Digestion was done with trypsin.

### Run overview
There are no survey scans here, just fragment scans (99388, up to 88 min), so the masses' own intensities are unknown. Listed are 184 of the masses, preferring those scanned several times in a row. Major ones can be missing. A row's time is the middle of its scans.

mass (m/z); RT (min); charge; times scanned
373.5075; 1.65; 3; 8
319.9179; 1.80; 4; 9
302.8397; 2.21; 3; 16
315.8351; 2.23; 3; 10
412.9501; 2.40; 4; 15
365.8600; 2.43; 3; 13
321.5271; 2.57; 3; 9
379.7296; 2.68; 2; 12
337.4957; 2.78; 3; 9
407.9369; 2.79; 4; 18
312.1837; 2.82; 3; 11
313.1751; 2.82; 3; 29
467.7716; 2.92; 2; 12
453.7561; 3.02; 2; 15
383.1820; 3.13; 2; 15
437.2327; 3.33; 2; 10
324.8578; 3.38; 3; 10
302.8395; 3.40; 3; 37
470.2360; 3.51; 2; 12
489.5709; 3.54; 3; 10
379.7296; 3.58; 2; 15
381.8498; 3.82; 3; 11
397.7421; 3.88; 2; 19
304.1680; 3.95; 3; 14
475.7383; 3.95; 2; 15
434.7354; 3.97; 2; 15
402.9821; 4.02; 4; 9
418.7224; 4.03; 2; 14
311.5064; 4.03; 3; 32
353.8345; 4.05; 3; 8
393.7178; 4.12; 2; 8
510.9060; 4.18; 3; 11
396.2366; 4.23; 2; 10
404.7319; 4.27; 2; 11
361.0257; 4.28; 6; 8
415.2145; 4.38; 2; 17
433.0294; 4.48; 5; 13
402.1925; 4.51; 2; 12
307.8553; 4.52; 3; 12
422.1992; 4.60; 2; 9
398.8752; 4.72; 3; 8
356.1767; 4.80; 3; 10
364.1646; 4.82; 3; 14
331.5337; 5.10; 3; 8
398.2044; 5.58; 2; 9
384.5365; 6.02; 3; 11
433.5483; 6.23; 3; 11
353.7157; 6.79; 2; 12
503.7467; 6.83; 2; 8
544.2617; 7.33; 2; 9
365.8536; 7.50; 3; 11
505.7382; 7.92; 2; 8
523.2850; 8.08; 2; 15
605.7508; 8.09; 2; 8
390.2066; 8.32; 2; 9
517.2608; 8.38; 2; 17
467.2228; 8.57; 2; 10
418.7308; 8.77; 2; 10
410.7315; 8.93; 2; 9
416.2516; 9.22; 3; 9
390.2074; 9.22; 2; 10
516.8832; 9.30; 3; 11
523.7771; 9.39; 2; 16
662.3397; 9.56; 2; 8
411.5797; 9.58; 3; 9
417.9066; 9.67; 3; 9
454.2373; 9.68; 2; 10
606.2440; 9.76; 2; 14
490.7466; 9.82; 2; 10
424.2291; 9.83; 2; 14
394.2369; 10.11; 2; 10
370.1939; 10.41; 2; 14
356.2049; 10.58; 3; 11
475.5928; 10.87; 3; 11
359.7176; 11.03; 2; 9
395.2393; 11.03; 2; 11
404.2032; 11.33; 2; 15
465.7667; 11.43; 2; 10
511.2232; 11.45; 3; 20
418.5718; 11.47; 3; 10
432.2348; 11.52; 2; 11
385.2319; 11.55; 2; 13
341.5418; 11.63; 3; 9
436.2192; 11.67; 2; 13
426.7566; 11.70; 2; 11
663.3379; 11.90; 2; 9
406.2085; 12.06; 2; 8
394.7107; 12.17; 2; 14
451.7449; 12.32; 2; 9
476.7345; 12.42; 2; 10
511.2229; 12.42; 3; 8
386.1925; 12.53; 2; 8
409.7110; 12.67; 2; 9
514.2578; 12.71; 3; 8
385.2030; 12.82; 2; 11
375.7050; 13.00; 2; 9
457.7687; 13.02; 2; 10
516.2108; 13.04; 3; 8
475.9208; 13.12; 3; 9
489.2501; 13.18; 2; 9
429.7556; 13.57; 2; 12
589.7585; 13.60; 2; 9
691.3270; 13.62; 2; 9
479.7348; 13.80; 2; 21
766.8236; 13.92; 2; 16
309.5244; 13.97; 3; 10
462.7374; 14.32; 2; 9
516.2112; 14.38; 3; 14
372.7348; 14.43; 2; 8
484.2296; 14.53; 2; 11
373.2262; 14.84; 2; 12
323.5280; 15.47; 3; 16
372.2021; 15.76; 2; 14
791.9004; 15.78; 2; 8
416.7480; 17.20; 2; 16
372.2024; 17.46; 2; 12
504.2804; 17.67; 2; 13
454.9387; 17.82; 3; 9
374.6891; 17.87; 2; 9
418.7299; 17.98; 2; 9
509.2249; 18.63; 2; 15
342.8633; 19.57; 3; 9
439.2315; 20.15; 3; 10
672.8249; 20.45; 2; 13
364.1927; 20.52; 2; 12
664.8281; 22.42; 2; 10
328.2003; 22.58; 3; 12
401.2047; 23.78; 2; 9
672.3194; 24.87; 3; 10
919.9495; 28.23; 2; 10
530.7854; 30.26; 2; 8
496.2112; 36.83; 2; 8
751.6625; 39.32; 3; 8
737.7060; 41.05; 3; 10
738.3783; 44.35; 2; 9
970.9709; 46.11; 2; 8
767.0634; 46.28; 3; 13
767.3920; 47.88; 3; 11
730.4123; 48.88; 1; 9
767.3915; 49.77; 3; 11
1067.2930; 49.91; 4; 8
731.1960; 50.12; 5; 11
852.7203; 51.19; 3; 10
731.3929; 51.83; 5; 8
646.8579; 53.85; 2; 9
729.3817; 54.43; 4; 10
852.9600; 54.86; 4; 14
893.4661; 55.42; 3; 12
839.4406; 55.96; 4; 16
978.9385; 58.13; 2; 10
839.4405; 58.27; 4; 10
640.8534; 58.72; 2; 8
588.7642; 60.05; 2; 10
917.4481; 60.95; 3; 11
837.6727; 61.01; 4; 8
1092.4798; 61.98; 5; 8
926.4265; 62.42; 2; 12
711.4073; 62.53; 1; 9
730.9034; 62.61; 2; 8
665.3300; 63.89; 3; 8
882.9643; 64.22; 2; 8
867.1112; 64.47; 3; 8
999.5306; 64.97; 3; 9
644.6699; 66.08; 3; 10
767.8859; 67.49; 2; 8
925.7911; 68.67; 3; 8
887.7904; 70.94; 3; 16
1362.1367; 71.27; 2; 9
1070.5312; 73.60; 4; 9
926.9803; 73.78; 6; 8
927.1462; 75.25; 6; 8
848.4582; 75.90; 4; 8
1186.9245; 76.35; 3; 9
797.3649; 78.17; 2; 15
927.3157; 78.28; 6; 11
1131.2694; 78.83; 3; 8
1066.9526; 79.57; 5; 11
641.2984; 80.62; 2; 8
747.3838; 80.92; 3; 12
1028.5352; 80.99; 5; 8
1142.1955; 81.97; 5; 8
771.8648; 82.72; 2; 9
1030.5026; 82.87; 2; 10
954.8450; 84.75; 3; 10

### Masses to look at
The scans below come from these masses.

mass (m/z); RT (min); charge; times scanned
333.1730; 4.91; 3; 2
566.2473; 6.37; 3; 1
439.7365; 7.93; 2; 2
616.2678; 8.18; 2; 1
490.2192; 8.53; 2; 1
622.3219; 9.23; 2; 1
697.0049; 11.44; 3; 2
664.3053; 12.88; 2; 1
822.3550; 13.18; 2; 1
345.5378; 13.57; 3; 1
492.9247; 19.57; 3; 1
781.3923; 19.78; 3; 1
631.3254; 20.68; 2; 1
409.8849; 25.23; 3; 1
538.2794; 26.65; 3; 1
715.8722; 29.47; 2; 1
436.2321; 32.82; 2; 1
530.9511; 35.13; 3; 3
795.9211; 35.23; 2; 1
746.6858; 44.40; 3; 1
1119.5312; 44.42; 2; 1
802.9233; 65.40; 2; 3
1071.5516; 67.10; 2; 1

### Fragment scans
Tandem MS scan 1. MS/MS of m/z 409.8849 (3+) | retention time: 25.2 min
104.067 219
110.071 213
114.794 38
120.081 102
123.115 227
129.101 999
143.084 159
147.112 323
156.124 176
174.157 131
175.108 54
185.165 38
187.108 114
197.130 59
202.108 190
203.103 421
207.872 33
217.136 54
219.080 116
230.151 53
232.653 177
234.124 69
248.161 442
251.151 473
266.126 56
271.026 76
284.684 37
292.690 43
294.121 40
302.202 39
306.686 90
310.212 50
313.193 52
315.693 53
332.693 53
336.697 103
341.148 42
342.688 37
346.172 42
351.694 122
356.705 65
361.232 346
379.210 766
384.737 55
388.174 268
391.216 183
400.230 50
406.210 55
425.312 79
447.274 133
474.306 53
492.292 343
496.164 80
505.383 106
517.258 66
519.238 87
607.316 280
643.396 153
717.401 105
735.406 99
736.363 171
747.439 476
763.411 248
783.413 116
Best candidate: LHQLEDMLTK [0.99]
Fragment assignments: y(1)+ +K at 147.11 | y(2)+ +T at 248.16 | y(5)+ +DML at 607.32 | b(2)+ +LH at 251.15 | b(3)+ +Q at 379.21 | b(4)+ +L at 492.29 | b(6)+ +ED at 736.36 | y(1)-H2O+ at 129.10 | y(2)-H2O+ at 230.15 | imm(H) at 110.07

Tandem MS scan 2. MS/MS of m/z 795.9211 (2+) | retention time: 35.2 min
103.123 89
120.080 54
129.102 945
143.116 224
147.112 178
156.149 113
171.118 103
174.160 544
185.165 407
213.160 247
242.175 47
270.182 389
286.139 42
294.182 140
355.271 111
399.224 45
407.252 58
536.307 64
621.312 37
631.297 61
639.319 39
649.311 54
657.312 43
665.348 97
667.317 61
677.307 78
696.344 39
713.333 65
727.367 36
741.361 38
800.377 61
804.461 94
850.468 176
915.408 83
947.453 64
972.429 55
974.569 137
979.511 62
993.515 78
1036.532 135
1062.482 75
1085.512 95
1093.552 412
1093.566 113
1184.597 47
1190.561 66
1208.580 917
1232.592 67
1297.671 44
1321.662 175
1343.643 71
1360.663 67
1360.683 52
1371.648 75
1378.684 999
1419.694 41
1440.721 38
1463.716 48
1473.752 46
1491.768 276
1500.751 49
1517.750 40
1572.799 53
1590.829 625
Best candidate: VLGIDGGEGKEELFK [0.99]
Fragment assignments: y(1)+ +K at 147.11 | y(2)+ +F at 294.18 | y(4)+ +EL at 536.31 | y(5)+ +E at 665.35 | y(7)+ +GK at 850.47 | y(8)+ +E at 979.51 | y(9)+ +G at 1036.53 | y(10)+ +G at 1093.55 | y(11)+ +D at 1208.58 | y(12)+ +I at 1321.66 | y(13)+ +G at 1378.68 | y(14)+ +L at 1491.77 | b(2)+ +VL at 213.16 | b(3)+ +G at 270.18 | b(13)+ at 1297.67 | y(1)-H2O+ at 129.10 | y(11)-H2O+ at 1190.56 | y(13)-H2O+ at 1360.68 | y(14)-H2O+ at 1473.75 | a(2)+ at 185.17 | precursor+ at 1590.83 | internal GID at 286.14 | internal LGID at 399.22 | imm(F) at 120.08

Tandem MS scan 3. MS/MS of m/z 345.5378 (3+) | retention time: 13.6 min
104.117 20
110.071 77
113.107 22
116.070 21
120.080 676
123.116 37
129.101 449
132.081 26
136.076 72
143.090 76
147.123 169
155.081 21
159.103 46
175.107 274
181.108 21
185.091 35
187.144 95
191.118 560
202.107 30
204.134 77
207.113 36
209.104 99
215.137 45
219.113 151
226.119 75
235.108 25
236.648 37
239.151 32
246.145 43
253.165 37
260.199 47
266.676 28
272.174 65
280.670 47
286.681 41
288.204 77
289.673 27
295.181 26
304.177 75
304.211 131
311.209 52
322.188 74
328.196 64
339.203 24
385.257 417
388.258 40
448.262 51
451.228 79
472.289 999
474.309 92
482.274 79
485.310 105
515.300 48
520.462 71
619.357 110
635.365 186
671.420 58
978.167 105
Best candidate: HAIEVPGAIK [0.90]
Fragment assignments: y(2)+ +IK at 260.20 | y(4)+ +GA at 388.26 | y(5)+ +P at 485.31 | b(2)+ +HA at 209.10 | b(3)+ +I at 322.19 | b(4)+ +E at 451.23 | b(4)++ at 226.12 | y(1)-H2O+ at 129.10 | b(3)-H2O+ at 304.18 | a(2)+ at 181.11 | imm(H) at 110.07

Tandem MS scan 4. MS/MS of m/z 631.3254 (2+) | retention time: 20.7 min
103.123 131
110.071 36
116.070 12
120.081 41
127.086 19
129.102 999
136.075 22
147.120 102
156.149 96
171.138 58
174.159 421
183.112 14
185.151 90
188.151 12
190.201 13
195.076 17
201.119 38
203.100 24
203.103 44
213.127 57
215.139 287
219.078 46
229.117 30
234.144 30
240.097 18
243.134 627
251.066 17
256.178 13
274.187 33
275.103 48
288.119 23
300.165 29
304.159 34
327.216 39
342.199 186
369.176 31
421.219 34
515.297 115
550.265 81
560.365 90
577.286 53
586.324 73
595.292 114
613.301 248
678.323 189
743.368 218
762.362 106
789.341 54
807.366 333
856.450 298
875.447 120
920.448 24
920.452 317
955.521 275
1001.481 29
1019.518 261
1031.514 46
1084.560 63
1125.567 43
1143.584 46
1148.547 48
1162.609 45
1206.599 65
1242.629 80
Best candidate: IEVLEQEM[Oxidation]VR [0.99]
Fragment assignments: y(2)+ +VR at 274.19 | y(3)+ +M[Oxidation] at 421.22 | y(4)+ +E at 550.27 | y(5)+ +Q at 678.32 | y(6)+ +E at 807.37 | y(7)+ +L at 920.45 | y(8)+ +V at 1019.52 | b(2)+ +IE at 243.13 | b(3)+ +V at 342.20 | y(2)-H2O+ at 256.18 | y(6)-CH4SO+ at 743.37 | y(7)-CH4SO+ at 856.45 | y(8)-CH4SO+ at 955.52 | y(9)-CH4SO+ at 1084.56 | a(2)+ at 215.14

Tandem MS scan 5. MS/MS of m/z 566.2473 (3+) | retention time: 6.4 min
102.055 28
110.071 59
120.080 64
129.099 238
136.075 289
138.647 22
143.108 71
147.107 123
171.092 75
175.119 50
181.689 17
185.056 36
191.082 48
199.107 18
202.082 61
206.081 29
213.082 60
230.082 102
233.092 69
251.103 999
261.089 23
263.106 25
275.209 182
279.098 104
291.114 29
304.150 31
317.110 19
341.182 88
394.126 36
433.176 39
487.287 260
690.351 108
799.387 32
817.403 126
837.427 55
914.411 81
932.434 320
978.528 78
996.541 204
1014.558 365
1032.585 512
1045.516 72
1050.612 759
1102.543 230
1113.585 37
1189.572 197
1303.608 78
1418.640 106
Best candidate: DYDNSGLDDNTPDKK [0.99]
Fragment assignments: y(2)+ +KK at 275.21 | y(4)+ +PD at 487.29 | y(7)+ +DNT at 817.40 | y(8)+ +D at 932.43 | y(9)+ +L at 1045.52 | y(10)+ +G at 1102.54 | y(11)+ +S at 1189.57 | y(12)+ +N at 1303.61 | y(13)+ +D at 1418.64 | b(2)+ +DY at 279.10 | b(3)+ +D at 394.13 | y(7)-H2O+ at 799.39 | b(2)-H2O+ at 261.09 | a(2)+ at 251.10 | internal TP at 199.11 | internal NS at 202.08 | internal DNS at 317.11 | internal PDK at 341.18 | imm(Y) at 136.08

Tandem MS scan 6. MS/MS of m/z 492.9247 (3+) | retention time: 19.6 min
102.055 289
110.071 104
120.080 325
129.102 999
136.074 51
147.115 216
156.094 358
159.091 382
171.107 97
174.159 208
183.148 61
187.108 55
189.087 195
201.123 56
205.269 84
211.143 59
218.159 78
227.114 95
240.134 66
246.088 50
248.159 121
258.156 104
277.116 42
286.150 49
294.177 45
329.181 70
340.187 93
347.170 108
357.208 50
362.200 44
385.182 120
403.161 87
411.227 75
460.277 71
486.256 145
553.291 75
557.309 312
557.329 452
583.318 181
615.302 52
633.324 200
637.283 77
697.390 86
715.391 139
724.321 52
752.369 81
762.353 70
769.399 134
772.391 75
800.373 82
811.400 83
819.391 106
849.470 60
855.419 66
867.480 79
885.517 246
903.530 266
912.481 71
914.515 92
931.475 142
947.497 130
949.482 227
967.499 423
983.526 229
Best candidate: KEVEFEGTPLEAK [0.99]
Fragment assignments: y(1)+ +K at 147.12 | y(4)+ +LEA at 460.28 | y(5)+ +P at 557.33 | y(7)+ +GT at 715.39 | b(3)+ +KEV at 357.21 | b(4)+ +E at 486.26 | b(5)+ +F at 633.32 | b(7)+ +EG at 819.39 | y(1)-H2O+ at 129.10 | y(2)-NH3+ at 201.12 | y(3)-H2O+ at 329.18 | y(7)-H2O+ at 697.39 | b(2)-H2O+ at 240.13 | b(3)-NH3+ at 340.19 | b(5)-H2O+ at 615.30 | imm(E) at 102.06 | imm(F) at 120.08

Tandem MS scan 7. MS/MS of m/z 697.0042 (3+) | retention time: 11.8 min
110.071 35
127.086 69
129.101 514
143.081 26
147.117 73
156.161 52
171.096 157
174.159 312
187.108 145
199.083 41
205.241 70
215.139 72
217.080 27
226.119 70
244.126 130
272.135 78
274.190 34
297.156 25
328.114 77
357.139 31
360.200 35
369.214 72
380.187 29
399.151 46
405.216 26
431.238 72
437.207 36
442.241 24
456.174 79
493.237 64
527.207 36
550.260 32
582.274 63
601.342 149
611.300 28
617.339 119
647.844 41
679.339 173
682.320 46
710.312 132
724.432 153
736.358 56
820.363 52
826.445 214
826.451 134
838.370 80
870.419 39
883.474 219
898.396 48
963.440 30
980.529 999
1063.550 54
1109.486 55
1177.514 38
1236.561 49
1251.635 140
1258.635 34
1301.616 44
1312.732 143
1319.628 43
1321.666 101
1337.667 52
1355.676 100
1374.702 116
Best candidate: GAP[Oxidation]GADGPAGAP[Oxidation]GTPGPQGIAGQR [0.30]; or GAPGADGP[Oxidation]AGAP[Oxidation]GTPGPQGIAGQR [0.10]; or something else [0.60]
Localization is not certain.
Fragment assignments, taking the likeliest candidate: y(3)+ +GQR at 360.20 | y(4)+ +A at 431.24 | y(6)+ +GI at 601.34 | y(8)+ +PQ at 826.45 | y(9)+ +G at 883.47 | y(9)++ at 442.24 | y(10)+ +P at 980.53 | y(13)+ +P[Oxidation]GT at 1251.64 | b(9)+ at 710.31 | b(11)+ +GA at 838.37 | b(14)+ +P[Oxidation]GT at 1109.49 | y(8)-NH3++ at 405.22 | b(11)-H2O+ at 820.36 | a(9)+ at 682.32 | internal GPA at 226.12 | internal PAGA at 297.16 | internal P[Oxidation]GAD at 357.14

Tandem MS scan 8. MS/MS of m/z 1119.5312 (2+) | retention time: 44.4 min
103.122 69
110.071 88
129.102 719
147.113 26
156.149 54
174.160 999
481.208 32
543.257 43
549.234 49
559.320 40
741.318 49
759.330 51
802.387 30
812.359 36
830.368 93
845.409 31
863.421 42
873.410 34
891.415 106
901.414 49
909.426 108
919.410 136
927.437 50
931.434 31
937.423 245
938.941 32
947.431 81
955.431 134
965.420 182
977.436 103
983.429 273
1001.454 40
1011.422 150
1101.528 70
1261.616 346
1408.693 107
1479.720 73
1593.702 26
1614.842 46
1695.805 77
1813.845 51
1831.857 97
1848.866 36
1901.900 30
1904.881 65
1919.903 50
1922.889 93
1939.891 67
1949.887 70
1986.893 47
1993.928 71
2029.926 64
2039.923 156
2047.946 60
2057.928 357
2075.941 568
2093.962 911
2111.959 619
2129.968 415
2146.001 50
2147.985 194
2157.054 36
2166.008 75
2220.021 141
Best candidate: ELYHSEAFPTNFQDLEAAR [0.75]; or something else [0.25]
Fragment assignments: y(5)+ at 559.32 | y(11)+ at 1261.62 | y(12)+ +F at 1408.69 | y(13)+ +A at 1479.72 | y(15)+ +SE at 1695.81 | b(4)+ at 543.26 | b(6)+ +SE at 759.33 | b(7)+ +A at 830.37 | b(8)+ +F at 977.44 | b(6)-H2O+ at 741.32 | b(7)-H2O+ at 812.36 | imm(H) at 110.07

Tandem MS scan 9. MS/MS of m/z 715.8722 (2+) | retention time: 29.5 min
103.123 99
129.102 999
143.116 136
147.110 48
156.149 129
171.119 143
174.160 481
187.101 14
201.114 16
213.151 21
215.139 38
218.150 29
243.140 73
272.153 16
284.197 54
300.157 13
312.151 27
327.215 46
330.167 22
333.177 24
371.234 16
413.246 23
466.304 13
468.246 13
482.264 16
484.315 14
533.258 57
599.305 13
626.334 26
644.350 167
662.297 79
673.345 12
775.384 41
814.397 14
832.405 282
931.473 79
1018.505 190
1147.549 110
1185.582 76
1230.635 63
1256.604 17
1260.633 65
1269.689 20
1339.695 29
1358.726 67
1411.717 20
Best candidate: AVLESVGIEAEDAK [0.99]
Fragment assignments: y(2)+ +AK at 218.15 | y(3)+ +D at 333.18 | y(5)+ +AE at 533.26 | y(6)+ +E at 662.30 | y(7)+ +I at 775.38 | y(8)+ +G at 832.41 | y(9)+ +V at 931.47 | y(10)+ +S at 1018.51 | y(11)+ +E at 1147.55 | y(12)+ +L at 1260.63 | b(3)+ +AVL at 284.20 | y(1)-H2O+ at 129.10 | y(8)-H2O+ at 814.40 | b(5)-H2O+ at 482.26 | a(2)+ at 143.12 | internal GIE at 300.16 | internal LES at 330.17

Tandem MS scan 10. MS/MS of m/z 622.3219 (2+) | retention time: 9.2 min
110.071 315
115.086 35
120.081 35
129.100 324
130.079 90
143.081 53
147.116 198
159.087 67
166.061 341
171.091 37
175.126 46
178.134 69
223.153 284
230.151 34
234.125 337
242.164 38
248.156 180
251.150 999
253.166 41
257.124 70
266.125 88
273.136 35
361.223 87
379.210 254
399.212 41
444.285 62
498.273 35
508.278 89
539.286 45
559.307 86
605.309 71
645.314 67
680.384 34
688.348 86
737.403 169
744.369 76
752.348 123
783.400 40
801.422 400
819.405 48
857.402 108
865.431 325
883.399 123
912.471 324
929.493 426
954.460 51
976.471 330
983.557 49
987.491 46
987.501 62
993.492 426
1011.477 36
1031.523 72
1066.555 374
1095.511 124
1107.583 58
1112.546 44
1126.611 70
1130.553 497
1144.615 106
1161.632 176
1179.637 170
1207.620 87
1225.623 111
Best candidate: LHQLEDM[Oxidation]LTK [0.99]
Fragment assignments: y(4)+ at 508.28 | y(6)+ +ED at 752.35 | y(7)+ +L at 865.43 | y(8)+ +Q at 993.49 | y(9)+ +H at 1130.55 | b(2)+ +LH at 251.15 | b(3)+ +Q at 379.21 | b(7)+ at 883.40 | y(2)-H2O+ at 230.15 | y(4)-CH4SO+ at 444.29 | y(5)-CH4SO+ at 559.31 | y(6)-CH4SO+ at 688.35 | y(8)-CH4SO+ at 929.49 | y(8)-NH3+ at 976.47 | y(9)-CH4SO+ at 1066.56 | y(9)-H2O+ at 1112.55 | b(7)-CH4SO+ at 819.41 | a(2)+ at 223.15 | internal HQ at 266.13 | imm(H) at 110.07

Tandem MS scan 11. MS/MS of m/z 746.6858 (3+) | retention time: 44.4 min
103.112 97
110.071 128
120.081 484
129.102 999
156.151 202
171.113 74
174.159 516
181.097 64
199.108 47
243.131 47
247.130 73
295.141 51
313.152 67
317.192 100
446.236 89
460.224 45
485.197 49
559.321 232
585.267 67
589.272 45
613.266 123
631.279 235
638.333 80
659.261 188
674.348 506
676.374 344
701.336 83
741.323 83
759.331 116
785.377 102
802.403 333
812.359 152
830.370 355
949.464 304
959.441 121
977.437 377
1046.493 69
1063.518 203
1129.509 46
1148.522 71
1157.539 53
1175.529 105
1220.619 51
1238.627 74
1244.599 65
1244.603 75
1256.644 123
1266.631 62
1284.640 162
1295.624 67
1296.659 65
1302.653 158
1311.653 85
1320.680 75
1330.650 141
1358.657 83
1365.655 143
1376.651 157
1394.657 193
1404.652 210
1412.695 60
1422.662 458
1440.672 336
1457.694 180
Best candidate: ELYHSEAFPTNFQDLEAAR [0.99]
Fragment assignments: y(3)+ +AAR at 317.19 | y(4)+ +E at 446.24 | y(5)+ +L at 559.32 | y(6)+ +D at 674.35 | y(7)+ +Q at 802.40 | y(8)+ +F at 949.46 | y(9)+ +N at 1063.52 | b(2)+ +EL at 243.13 | b(6)+ at 759.33 | b(7)+ +A at 830.37 | b(8)+ +F at 977.44 | b(10)+ +PT at 1175.53 | y(7)-NH3+ at 785.38 | y(9)-NH3+ at 1046.49 | y(11)-NH3+ at 1244.60 | b(6)-H2O+ at 741.32 | b(7)-H2O+ at 812.36 | b(10)-H2O+ at 1157.54 | internal PTN-H2O at 295.14 | internal PTN at 313.15 | imm(H) at 110.07 | imm(F) at 120.08

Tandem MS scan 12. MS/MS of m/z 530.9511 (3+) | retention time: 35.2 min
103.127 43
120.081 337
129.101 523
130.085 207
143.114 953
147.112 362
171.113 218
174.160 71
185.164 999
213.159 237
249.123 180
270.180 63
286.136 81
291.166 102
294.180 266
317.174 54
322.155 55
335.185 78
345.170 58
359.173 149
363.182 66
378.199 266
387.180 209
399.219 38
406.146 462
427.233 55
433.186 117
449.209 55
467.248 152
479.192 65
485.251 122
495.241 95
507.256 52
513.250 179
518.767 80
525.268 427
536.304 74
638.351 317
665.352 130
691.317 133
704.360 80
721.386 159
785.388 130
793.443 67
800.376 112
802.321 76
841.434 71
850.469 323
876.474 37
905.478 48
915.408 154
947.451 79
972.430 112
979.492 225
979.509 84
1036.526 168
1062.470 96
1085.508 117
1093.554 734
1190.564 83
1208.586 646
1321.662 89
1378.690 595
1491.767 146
Same neutral mass as scan 2, in a different charge state and at about the same time. Shared peaks include scan 2's y(7)+, y(8)+, y(9)+, y(10)+, y(11)+, y(12)+, y(13)+ and y(14)+.
Best candidate: VLGIDGGEGKEELFK [0.99]
Fragment assignments: y(1)+ +K at 147.11 | y(2)+ +F at 294.18 | y(4)+ +EL at 536.30 | y(5)+ +E at 665.35 | y(6)+ +K at 793.44 | y(7)+ +G at 850.47 | y(8)+ +E at 979.51 | y(9)+ +G at 1036.53 | y(9)++ at 518.77 | y(10)+ +G at 1093.55 | y(11)+ +D at 1208.59 | y(12)+ +I at 1321.66 | y(13)+ +G at 1378.69 | y(14)+ +L at 1491.77 | b(2)+ +VL at 213.16 | b(3)+ +G at 270.18 | y(1)-H2O+ at 129.10 | y(1)-NH3+ at 130.09 | y(11)-H2O+ at 1190.56 | a(2)+ at 185.16 | precursor-NH3+++ at 525.27 | internal LG at 171.11 | imm(F) at 120.08

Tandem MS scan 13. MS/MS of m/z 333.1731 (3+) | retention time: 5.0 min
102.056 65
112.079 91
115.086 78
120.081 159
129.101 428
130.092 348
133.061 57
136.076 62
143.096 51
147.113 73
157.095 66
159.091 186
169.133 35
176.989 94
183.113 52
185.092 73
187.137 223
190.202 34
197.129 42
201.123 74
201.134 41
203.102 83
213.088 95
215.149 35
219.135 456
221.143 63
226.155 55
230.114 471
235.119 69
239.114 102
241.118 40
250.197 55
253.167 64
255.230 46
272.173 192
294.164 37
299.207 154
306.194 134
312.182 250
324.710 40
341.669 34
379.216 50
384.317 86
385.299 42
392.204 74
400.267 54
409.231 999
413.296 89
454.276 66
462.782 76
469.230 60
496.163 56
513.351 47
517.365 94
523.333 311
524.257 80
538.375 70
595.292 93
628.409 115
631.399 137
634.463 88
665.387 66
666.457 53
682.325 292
Best candidate: TTLSADPHR [0.99]
Fragment assignments: y(2)+ +HR at 312.18 | y(3)+ +P at 409.23 | y(4)+ +D at 524.26 | y(5)+ +A at 595.29 | y(6)+ +S at 682.33 | y(6)++ at 341.67 | b(2)+ +TT at 203.10 | y(3)-NH3+ at 392.20 | b(2)-H2O+ at 185.09

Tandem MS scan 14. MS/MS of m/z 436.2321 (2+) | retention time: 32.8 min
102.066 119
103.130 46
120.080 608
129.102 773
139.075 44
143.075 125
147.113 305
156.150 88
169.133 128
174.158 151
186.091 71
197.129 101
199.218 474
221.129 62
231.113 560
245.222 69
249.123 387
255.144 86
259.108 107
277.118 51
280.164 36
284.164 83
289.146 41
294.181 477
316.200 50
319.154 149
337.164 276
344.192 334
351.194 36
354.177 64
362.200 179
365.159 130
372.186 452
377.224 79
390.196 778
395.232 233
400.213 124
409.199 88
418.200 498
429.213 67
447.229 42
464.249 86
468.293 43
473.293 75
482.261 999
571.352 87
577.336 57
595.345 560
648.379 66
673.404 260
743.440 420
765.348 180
Best candidate: EFLSTFK [0.99]
Fragment assignments: y(1)+ +K at 147.11 | y(2)+ +F at 294.18 | y(3)+ +T at 395.23 | y(4)+ +S at 482.26 | y(5)+ +L at 595.35 | b(2)+ +EF at 277.12 | y(1)-H2O+ at 129.10 | y(4)-H2O+ at 464.25 | y(5)-H2O+ at 577.34 | b(2)-H2O+ at 259.11 | a(2)+ at 249.12 | imm(F) at 120.08

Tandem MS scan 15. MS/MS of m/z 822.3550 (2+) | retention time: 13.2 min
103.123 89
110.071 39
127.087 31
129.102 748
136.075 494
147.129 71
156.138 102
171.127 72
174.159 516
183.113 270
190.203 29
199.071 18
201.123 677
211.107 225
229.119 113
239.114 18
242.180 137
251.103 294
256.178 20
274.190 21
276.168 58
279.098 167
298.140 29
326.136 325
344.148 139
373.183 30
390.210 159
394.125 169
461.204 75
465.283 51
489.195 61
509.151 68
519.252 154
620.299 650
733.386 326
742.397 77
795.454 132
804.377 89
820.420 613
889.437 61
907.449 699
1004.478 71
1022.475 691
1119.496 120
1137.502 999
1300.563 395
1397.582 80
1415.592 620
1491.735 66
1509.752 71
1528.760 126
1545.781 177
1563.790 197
Best candidate: EVDYDDSSITENTR [0.99]
Fragment assignments: y(2)+ +TR at 276.17 | y(3)+ +N at 390.21 | y(4)+ +E at 519.25 | y(5)+ +T at 620.30 | y(6)+ +I at 733.39 | y(7)+ +S at 820.42 | y(8)+ +S at 907.45 | y(9)+ +D at 1022.48 | y(10)+ +D at 1137.50 | y(11)+ +Y at 1300.56 | y(12)+ +D at 1415.59 | b(2)+ +EV at 229.12 | b(3)+ +D at 344.15 | y(3)-NH3+ at 373.18 | y(8)-H2O+ at 889.44 | y(10)-H2O+ at 1119.50 | y(12)-H2O+ at 1397.58 | b(2)-H2O+ at 211.11 | b(3)-H2O+ at 326.14 | b(4)-H2O+ at 489.20 | a(2)+ at 201.12 | internal DY-CO at 251.10 | internal DY at 279.10 | internal DYD at 394.13 | internal DYDD at 509.15 | imm(Y) at 136.08

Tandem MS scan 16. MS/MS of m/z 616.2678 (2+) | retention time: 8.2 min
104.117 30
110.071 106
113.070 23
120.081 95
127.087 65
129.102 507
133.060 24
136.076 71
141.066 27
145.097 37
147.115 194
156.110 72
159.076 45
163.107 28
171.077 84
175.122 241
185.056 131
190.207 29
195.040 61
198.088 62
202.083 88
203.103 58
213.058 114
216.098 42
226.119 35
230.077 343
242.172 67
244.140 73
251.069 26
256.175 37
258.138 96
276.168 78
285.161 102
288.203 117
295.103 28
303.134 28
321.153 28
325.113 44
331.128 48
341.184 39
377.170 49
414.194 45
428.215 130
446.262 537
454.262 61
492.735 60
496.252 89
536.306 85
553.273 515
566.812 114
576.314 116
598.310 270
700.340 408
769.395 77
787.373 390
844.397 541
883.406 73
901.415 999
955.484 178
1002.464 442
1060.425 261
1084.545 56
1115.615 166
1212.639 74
Best candidate: DNTGGSFGGTYR [0.99]
Fragment assignments: y(1)+ +R at 175.12 | y(4)+ +GTY at 496.25 | y(5)+ +G at 553.27 | y(6)+ +F at 700.34 | y(7)+ +S at 787.37 | y(8)+ +G at 844.40 | y(9)+ +G at 901.42 | y(10)+ +T at 1002.46 | b(2)+ +DN at 230.08 | b(3)+ +T at 331.13 | y(2)-NH3+ at 321.15 | y(9)-H2O+ at 883.41 | y(10)-H2O++ at 492.74 | a(2)+ at 202.08 | a(3)+ at 303.13 | internal TG-H2O at 141.07 | internal TG at 159.08 | internal NT-H2O at 198.09 | internal NT at 216.10 | imm(F) at 120.08 | imm(Y) at 136.08

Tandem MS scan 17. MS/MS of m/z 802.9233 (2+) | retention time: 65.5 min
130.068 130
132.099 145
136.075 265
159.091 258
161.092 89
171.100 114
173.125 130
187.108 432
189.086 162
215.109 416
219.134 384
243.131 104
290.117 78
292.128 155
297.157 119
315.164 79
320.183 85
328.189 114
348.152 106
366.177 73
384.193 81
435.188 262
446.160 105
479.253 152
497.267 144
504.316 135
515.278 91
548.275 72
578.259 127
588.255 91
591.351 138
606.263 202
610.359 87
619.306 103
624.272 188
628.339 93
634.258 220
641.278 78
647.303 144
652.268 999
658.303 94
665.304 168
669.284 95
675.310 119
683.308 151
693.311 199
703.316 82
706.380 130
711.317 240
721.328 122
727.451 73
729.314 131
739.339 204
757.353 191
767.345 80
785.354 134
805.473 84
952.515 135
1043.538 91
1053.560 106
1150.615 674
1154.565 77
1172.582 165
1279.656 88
Best candidate: IGGSLSIVSNDELTSL [0.90]
Fragment assignments: y(1)+ +L at 132.10 | y(2)+ +S at 219.13 | y(3)+ +T at 320.18 | b(4)+ at 315.16 | b(6)+ +LS at 515.28 | b(11)+ at 1043.54 | b(12)+ +E at 1172.58 | b(4)-H2O+ at 297.16 | b(6)-H2O+ at 497.27 | b(7)-H2O+ at 610.36 | b(12)-H2O+ at 1154.57

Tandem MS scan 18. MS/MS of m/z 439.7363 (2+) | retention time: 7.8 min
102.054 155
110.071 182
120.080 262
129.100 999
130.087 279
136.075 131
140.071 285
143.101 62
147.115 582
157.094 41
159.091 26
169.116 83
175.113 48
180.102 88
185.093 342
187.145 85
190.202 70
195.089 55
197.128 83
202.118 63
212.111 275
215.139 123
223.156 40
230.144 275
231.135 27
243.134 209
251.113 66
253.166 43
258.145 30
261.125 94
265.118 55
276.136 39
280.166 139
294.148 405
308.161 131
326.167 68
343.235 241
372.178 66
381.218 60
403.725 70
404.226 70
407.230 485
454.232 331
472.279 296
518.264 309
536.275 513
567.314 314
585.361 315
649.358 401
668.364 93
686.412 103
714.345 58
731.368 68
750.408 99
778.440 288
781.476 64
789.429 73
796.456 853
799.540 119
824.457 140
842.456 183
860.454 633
Best candidate: QTLELM[Oxidation]K [0.99]
Fragment assignments: y(1)+ +K at 147.12 | y(2)+ +M[Oxidation] at 294.15 | y(3)+ +L at 407.23 | y(4)+ +E at 536.28 | y(5)+ +L at 649.36 | y(6)+ +T at 750.41 | y(1)-NH3+ at 130.09 | y(2)-H2O+ at 276.14 | y(3)-CH4SO+ at 343.24 | y(4)-CH4SO+ at 472.28 | y(4)-H2O+ at 518.26 | y(5)-CH4SO+ at 585.36 | y(6)-CH4SO+ at 686.41 | b(3)-NH3+ at 326.17 | b(4)-H2O+ at 454.23 | b(5)-H2O+ at 567.31 | b(6)-CH4SO+ at 668.36 | b(6)-H2O+ at 714.35 | a(2)+ at 202.12 | imm(E) at 102.05

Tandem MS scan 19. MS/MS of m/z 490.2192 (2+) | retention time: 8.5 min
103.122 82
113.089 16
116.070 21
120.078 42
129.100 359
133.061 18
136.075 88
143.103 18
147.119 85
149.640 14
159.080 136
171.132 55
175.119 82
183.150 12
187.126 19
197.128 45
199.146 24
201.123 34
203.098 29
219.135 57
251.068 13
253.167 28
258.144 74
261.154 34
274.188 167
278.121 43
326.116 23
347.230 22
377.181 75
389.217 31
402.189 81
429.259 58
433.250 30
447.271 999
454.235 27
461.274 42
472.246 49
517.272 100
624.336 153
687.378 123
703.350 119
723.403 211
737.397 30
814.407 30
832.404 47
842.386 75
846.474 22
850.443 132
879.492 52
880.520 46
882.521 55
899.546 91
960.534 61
Best candidate: M[Oxidation]EWQDVR [0.90]
Fragment assignments: y(1)+ +R at 175.12 | y(2)+ +V at 274.19 | y(3)+ +D at 389.22 | y(4)+ +Q at 517.27 | y(5)+ +W at 703.35 | y(6)+ +E at 832.40

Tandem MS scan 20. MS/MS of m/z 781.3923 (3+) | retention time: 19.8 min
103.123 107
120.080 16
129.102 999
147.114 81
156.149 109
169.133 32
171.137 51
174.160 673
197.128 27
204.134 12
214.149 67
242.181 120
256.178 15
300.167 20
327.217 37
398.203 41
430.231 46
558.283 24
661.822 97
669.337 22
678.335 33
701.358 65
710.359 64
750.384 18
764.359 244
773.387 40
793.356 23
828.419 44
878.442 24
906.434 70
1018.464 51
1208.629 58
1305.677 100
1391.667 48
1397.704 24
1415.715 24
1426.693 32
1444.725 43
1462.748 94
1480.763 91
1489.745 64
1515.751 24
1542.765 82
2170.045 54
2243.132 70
Best candidate: no reliable match

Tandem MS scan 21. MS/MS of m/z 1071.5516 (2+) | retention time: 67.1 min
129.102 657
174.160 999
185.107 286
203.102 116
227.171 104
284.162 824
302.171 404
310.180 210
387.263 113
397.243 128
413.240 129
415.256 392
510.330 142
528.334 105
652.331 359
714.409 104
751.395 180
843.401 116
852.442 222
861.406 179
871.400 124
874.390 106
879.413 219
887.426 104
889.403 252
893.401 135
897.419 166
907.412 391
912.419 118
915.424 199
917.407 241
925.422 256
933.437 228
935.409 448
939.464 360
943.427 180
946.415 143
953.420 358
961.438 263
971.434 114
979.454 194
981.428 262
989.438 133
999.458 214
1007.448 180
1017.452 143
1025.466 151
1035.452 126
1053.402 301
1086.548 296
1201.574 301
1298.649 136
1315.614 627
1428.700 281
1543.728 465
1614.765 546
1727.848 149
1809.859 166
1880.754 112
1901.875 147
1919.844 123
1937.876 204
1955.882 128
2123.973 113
Best candidate: TTVLLADINDFSTVNDIYK [0.99]
Fragment assignments: y(2)+ +YK at 310.18 | y(5)+ +NDI at 652.33 | y(6)+ +V at 751.40 | y(7)+ +T at 852.44 | y(9)+ +FS at 1086.55 | y(10)+ +D at 1201.57 | y(11)+ +N at 1315.61 | y(12)+ +I at 1428.70 | y(13)+ +D at 1543.73 | y(14)+ +A at 1614.77 | y(15)+ +L at 1727.85 | b(2)+ +TT at 203.10 | b(3)+ +V at 302.17 | b(4)+ +L at 415.26 | b(5)+ +L at 528.33 | b(7)+ +AD at 714.41 | y(1)-H2O+ at 129.10 | b(3)-H2O+ at 284.16 | b(4)-H2O+ at 397.24 | b(5)-H2O+ at 510.33 | a(4)+ at 387.26 | internal LLAD at 413.24

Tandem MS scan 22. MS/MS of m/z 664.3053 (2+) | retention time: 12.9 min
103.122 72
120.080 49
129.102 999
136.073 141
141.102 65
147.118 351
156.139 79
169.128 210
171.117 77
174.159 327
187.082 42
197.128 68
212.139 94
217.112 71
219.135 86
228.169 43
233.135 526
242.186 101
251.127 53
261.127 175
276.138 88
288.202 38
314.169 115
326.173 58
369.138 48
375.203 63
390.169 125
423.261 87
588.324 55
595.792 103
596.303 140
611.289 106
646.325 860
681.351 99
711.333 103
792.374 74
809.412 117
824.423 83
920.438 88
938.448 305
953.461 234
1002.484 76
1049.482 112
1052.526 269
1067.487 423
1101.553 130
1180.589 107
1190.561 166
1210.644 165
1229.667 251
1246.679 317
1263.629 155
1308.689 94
Best candidate: M[Oxidation]LEEQEEYIK [0.99]
Fragment assignments: y(3)+ +YIK at 423.26 | y(5)+ +EE at 681.35 | y(6)+ +Q at 809.41 | y(7)+ +E at 938.45 | y(8)+ +E at 1067.49 | y(9)+ +L at 1180.59 | b(2)+ +M[Oxidation]L at 261.13 | b(3)+ +E at 390.17 | y(1)-H2O+ at 129.10 | y(2)-H2O+ at 242.19 | y(6)-NH3+ at 792.37 | y(7)-H2O+ at 920.44 | y(8)-H2O+ at 1049.48 | b(2)-CH4SO+ at 197.13 | b(3)-CH4SO+ at 326.17 | a(2)+ at 233.14 | imm(Y) at 136.07

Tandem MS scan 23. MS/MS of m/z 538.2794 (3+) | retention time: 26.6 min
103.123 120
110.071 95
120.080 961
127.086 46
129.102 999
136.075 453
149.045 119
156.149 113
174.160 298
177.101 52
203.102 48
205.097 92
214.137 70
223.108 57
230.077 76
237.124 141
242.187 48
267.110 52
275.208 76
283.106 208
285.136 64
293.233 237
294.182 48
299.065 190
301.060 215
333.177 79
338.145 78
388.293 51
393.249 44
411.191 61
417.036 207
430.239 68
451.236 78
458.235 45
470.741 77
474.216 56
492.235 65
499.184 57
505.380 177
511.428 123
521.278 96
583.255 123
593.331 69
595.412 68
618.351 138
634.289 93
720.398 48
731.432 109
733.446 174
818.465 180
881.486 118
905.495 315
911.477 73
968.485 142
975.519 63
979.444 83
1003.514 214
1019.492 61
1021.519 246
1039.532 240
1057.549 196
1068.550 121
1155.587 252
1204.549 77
Best candidate: FGGPVSYSSIDDIKK [0.99]
Fragment assignments: y(2)+ +KK at 275.21 | y(3)+ +I at 388.29 | y(5)+ +DD at 618.35 | y(6)+ +I at 731.43 | y(7)+ +S at 818.47 | y(8)+ +S at 905.50 | y(9)+ +Y at 1068.55 | y(10)+ +S at 1155.59 | b(2)+ +FG at 205.10 | b(5)+ +GPV at 458.24 | y(1)-H2O+ at 129.10 | a(2)+ at 177.10 | imm(F) at 120.08 | imm(Y) at 136.08

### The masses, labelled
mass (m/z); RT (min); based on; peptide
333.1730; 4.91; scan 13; TTLSADPHR
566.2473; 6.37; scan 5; DYDNSGLDDNTPDKK
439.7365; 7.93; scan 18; QTLELM[Oxidation]K
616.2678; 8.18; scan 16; DNTGGSFGGTYR
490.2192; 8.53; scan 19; M[Oxidation]EWQDVR
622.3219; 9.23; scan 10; LHQLEDM[Oxidation]LTK
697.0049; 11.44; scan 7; GAP[Oxidation]GADGPAGAP[Oxidation]GTPGPQGIAGQR (only a guess)
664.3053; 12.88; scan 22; M[Oxidation]LEEQEEYIK
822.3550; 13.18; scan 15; EVDYDDSSITENTR
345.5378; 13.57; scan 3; HAIEVPGAIK
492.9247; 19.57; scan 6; KEVEFEGTPLEAK
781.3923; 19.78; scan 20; unlabelled
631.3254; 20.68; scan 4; IEVLEQEM[Oxidation]VR
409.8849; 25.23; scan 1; LHQLEDMLTK
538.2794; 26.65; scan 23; FGGPVSYSSIDDIKK
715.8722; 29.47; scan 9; AVLESVGIEAEDAK
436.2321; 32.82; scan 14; EFLSTFK
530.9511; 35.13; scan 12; VLGIDGGEGKEELFK
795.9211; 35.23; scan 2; VLGIDGGEGKEELFK
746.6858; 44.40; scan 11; ELYHSEAFPTNFQDLEAAR
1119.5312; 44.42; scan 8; ELYHSEAFPTNFQDLEAAR (uncertain)
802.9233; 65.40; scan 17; IGGSLSIVSNDELTSL
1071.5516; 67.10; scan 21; TTVLLADINDFSTVNDIYK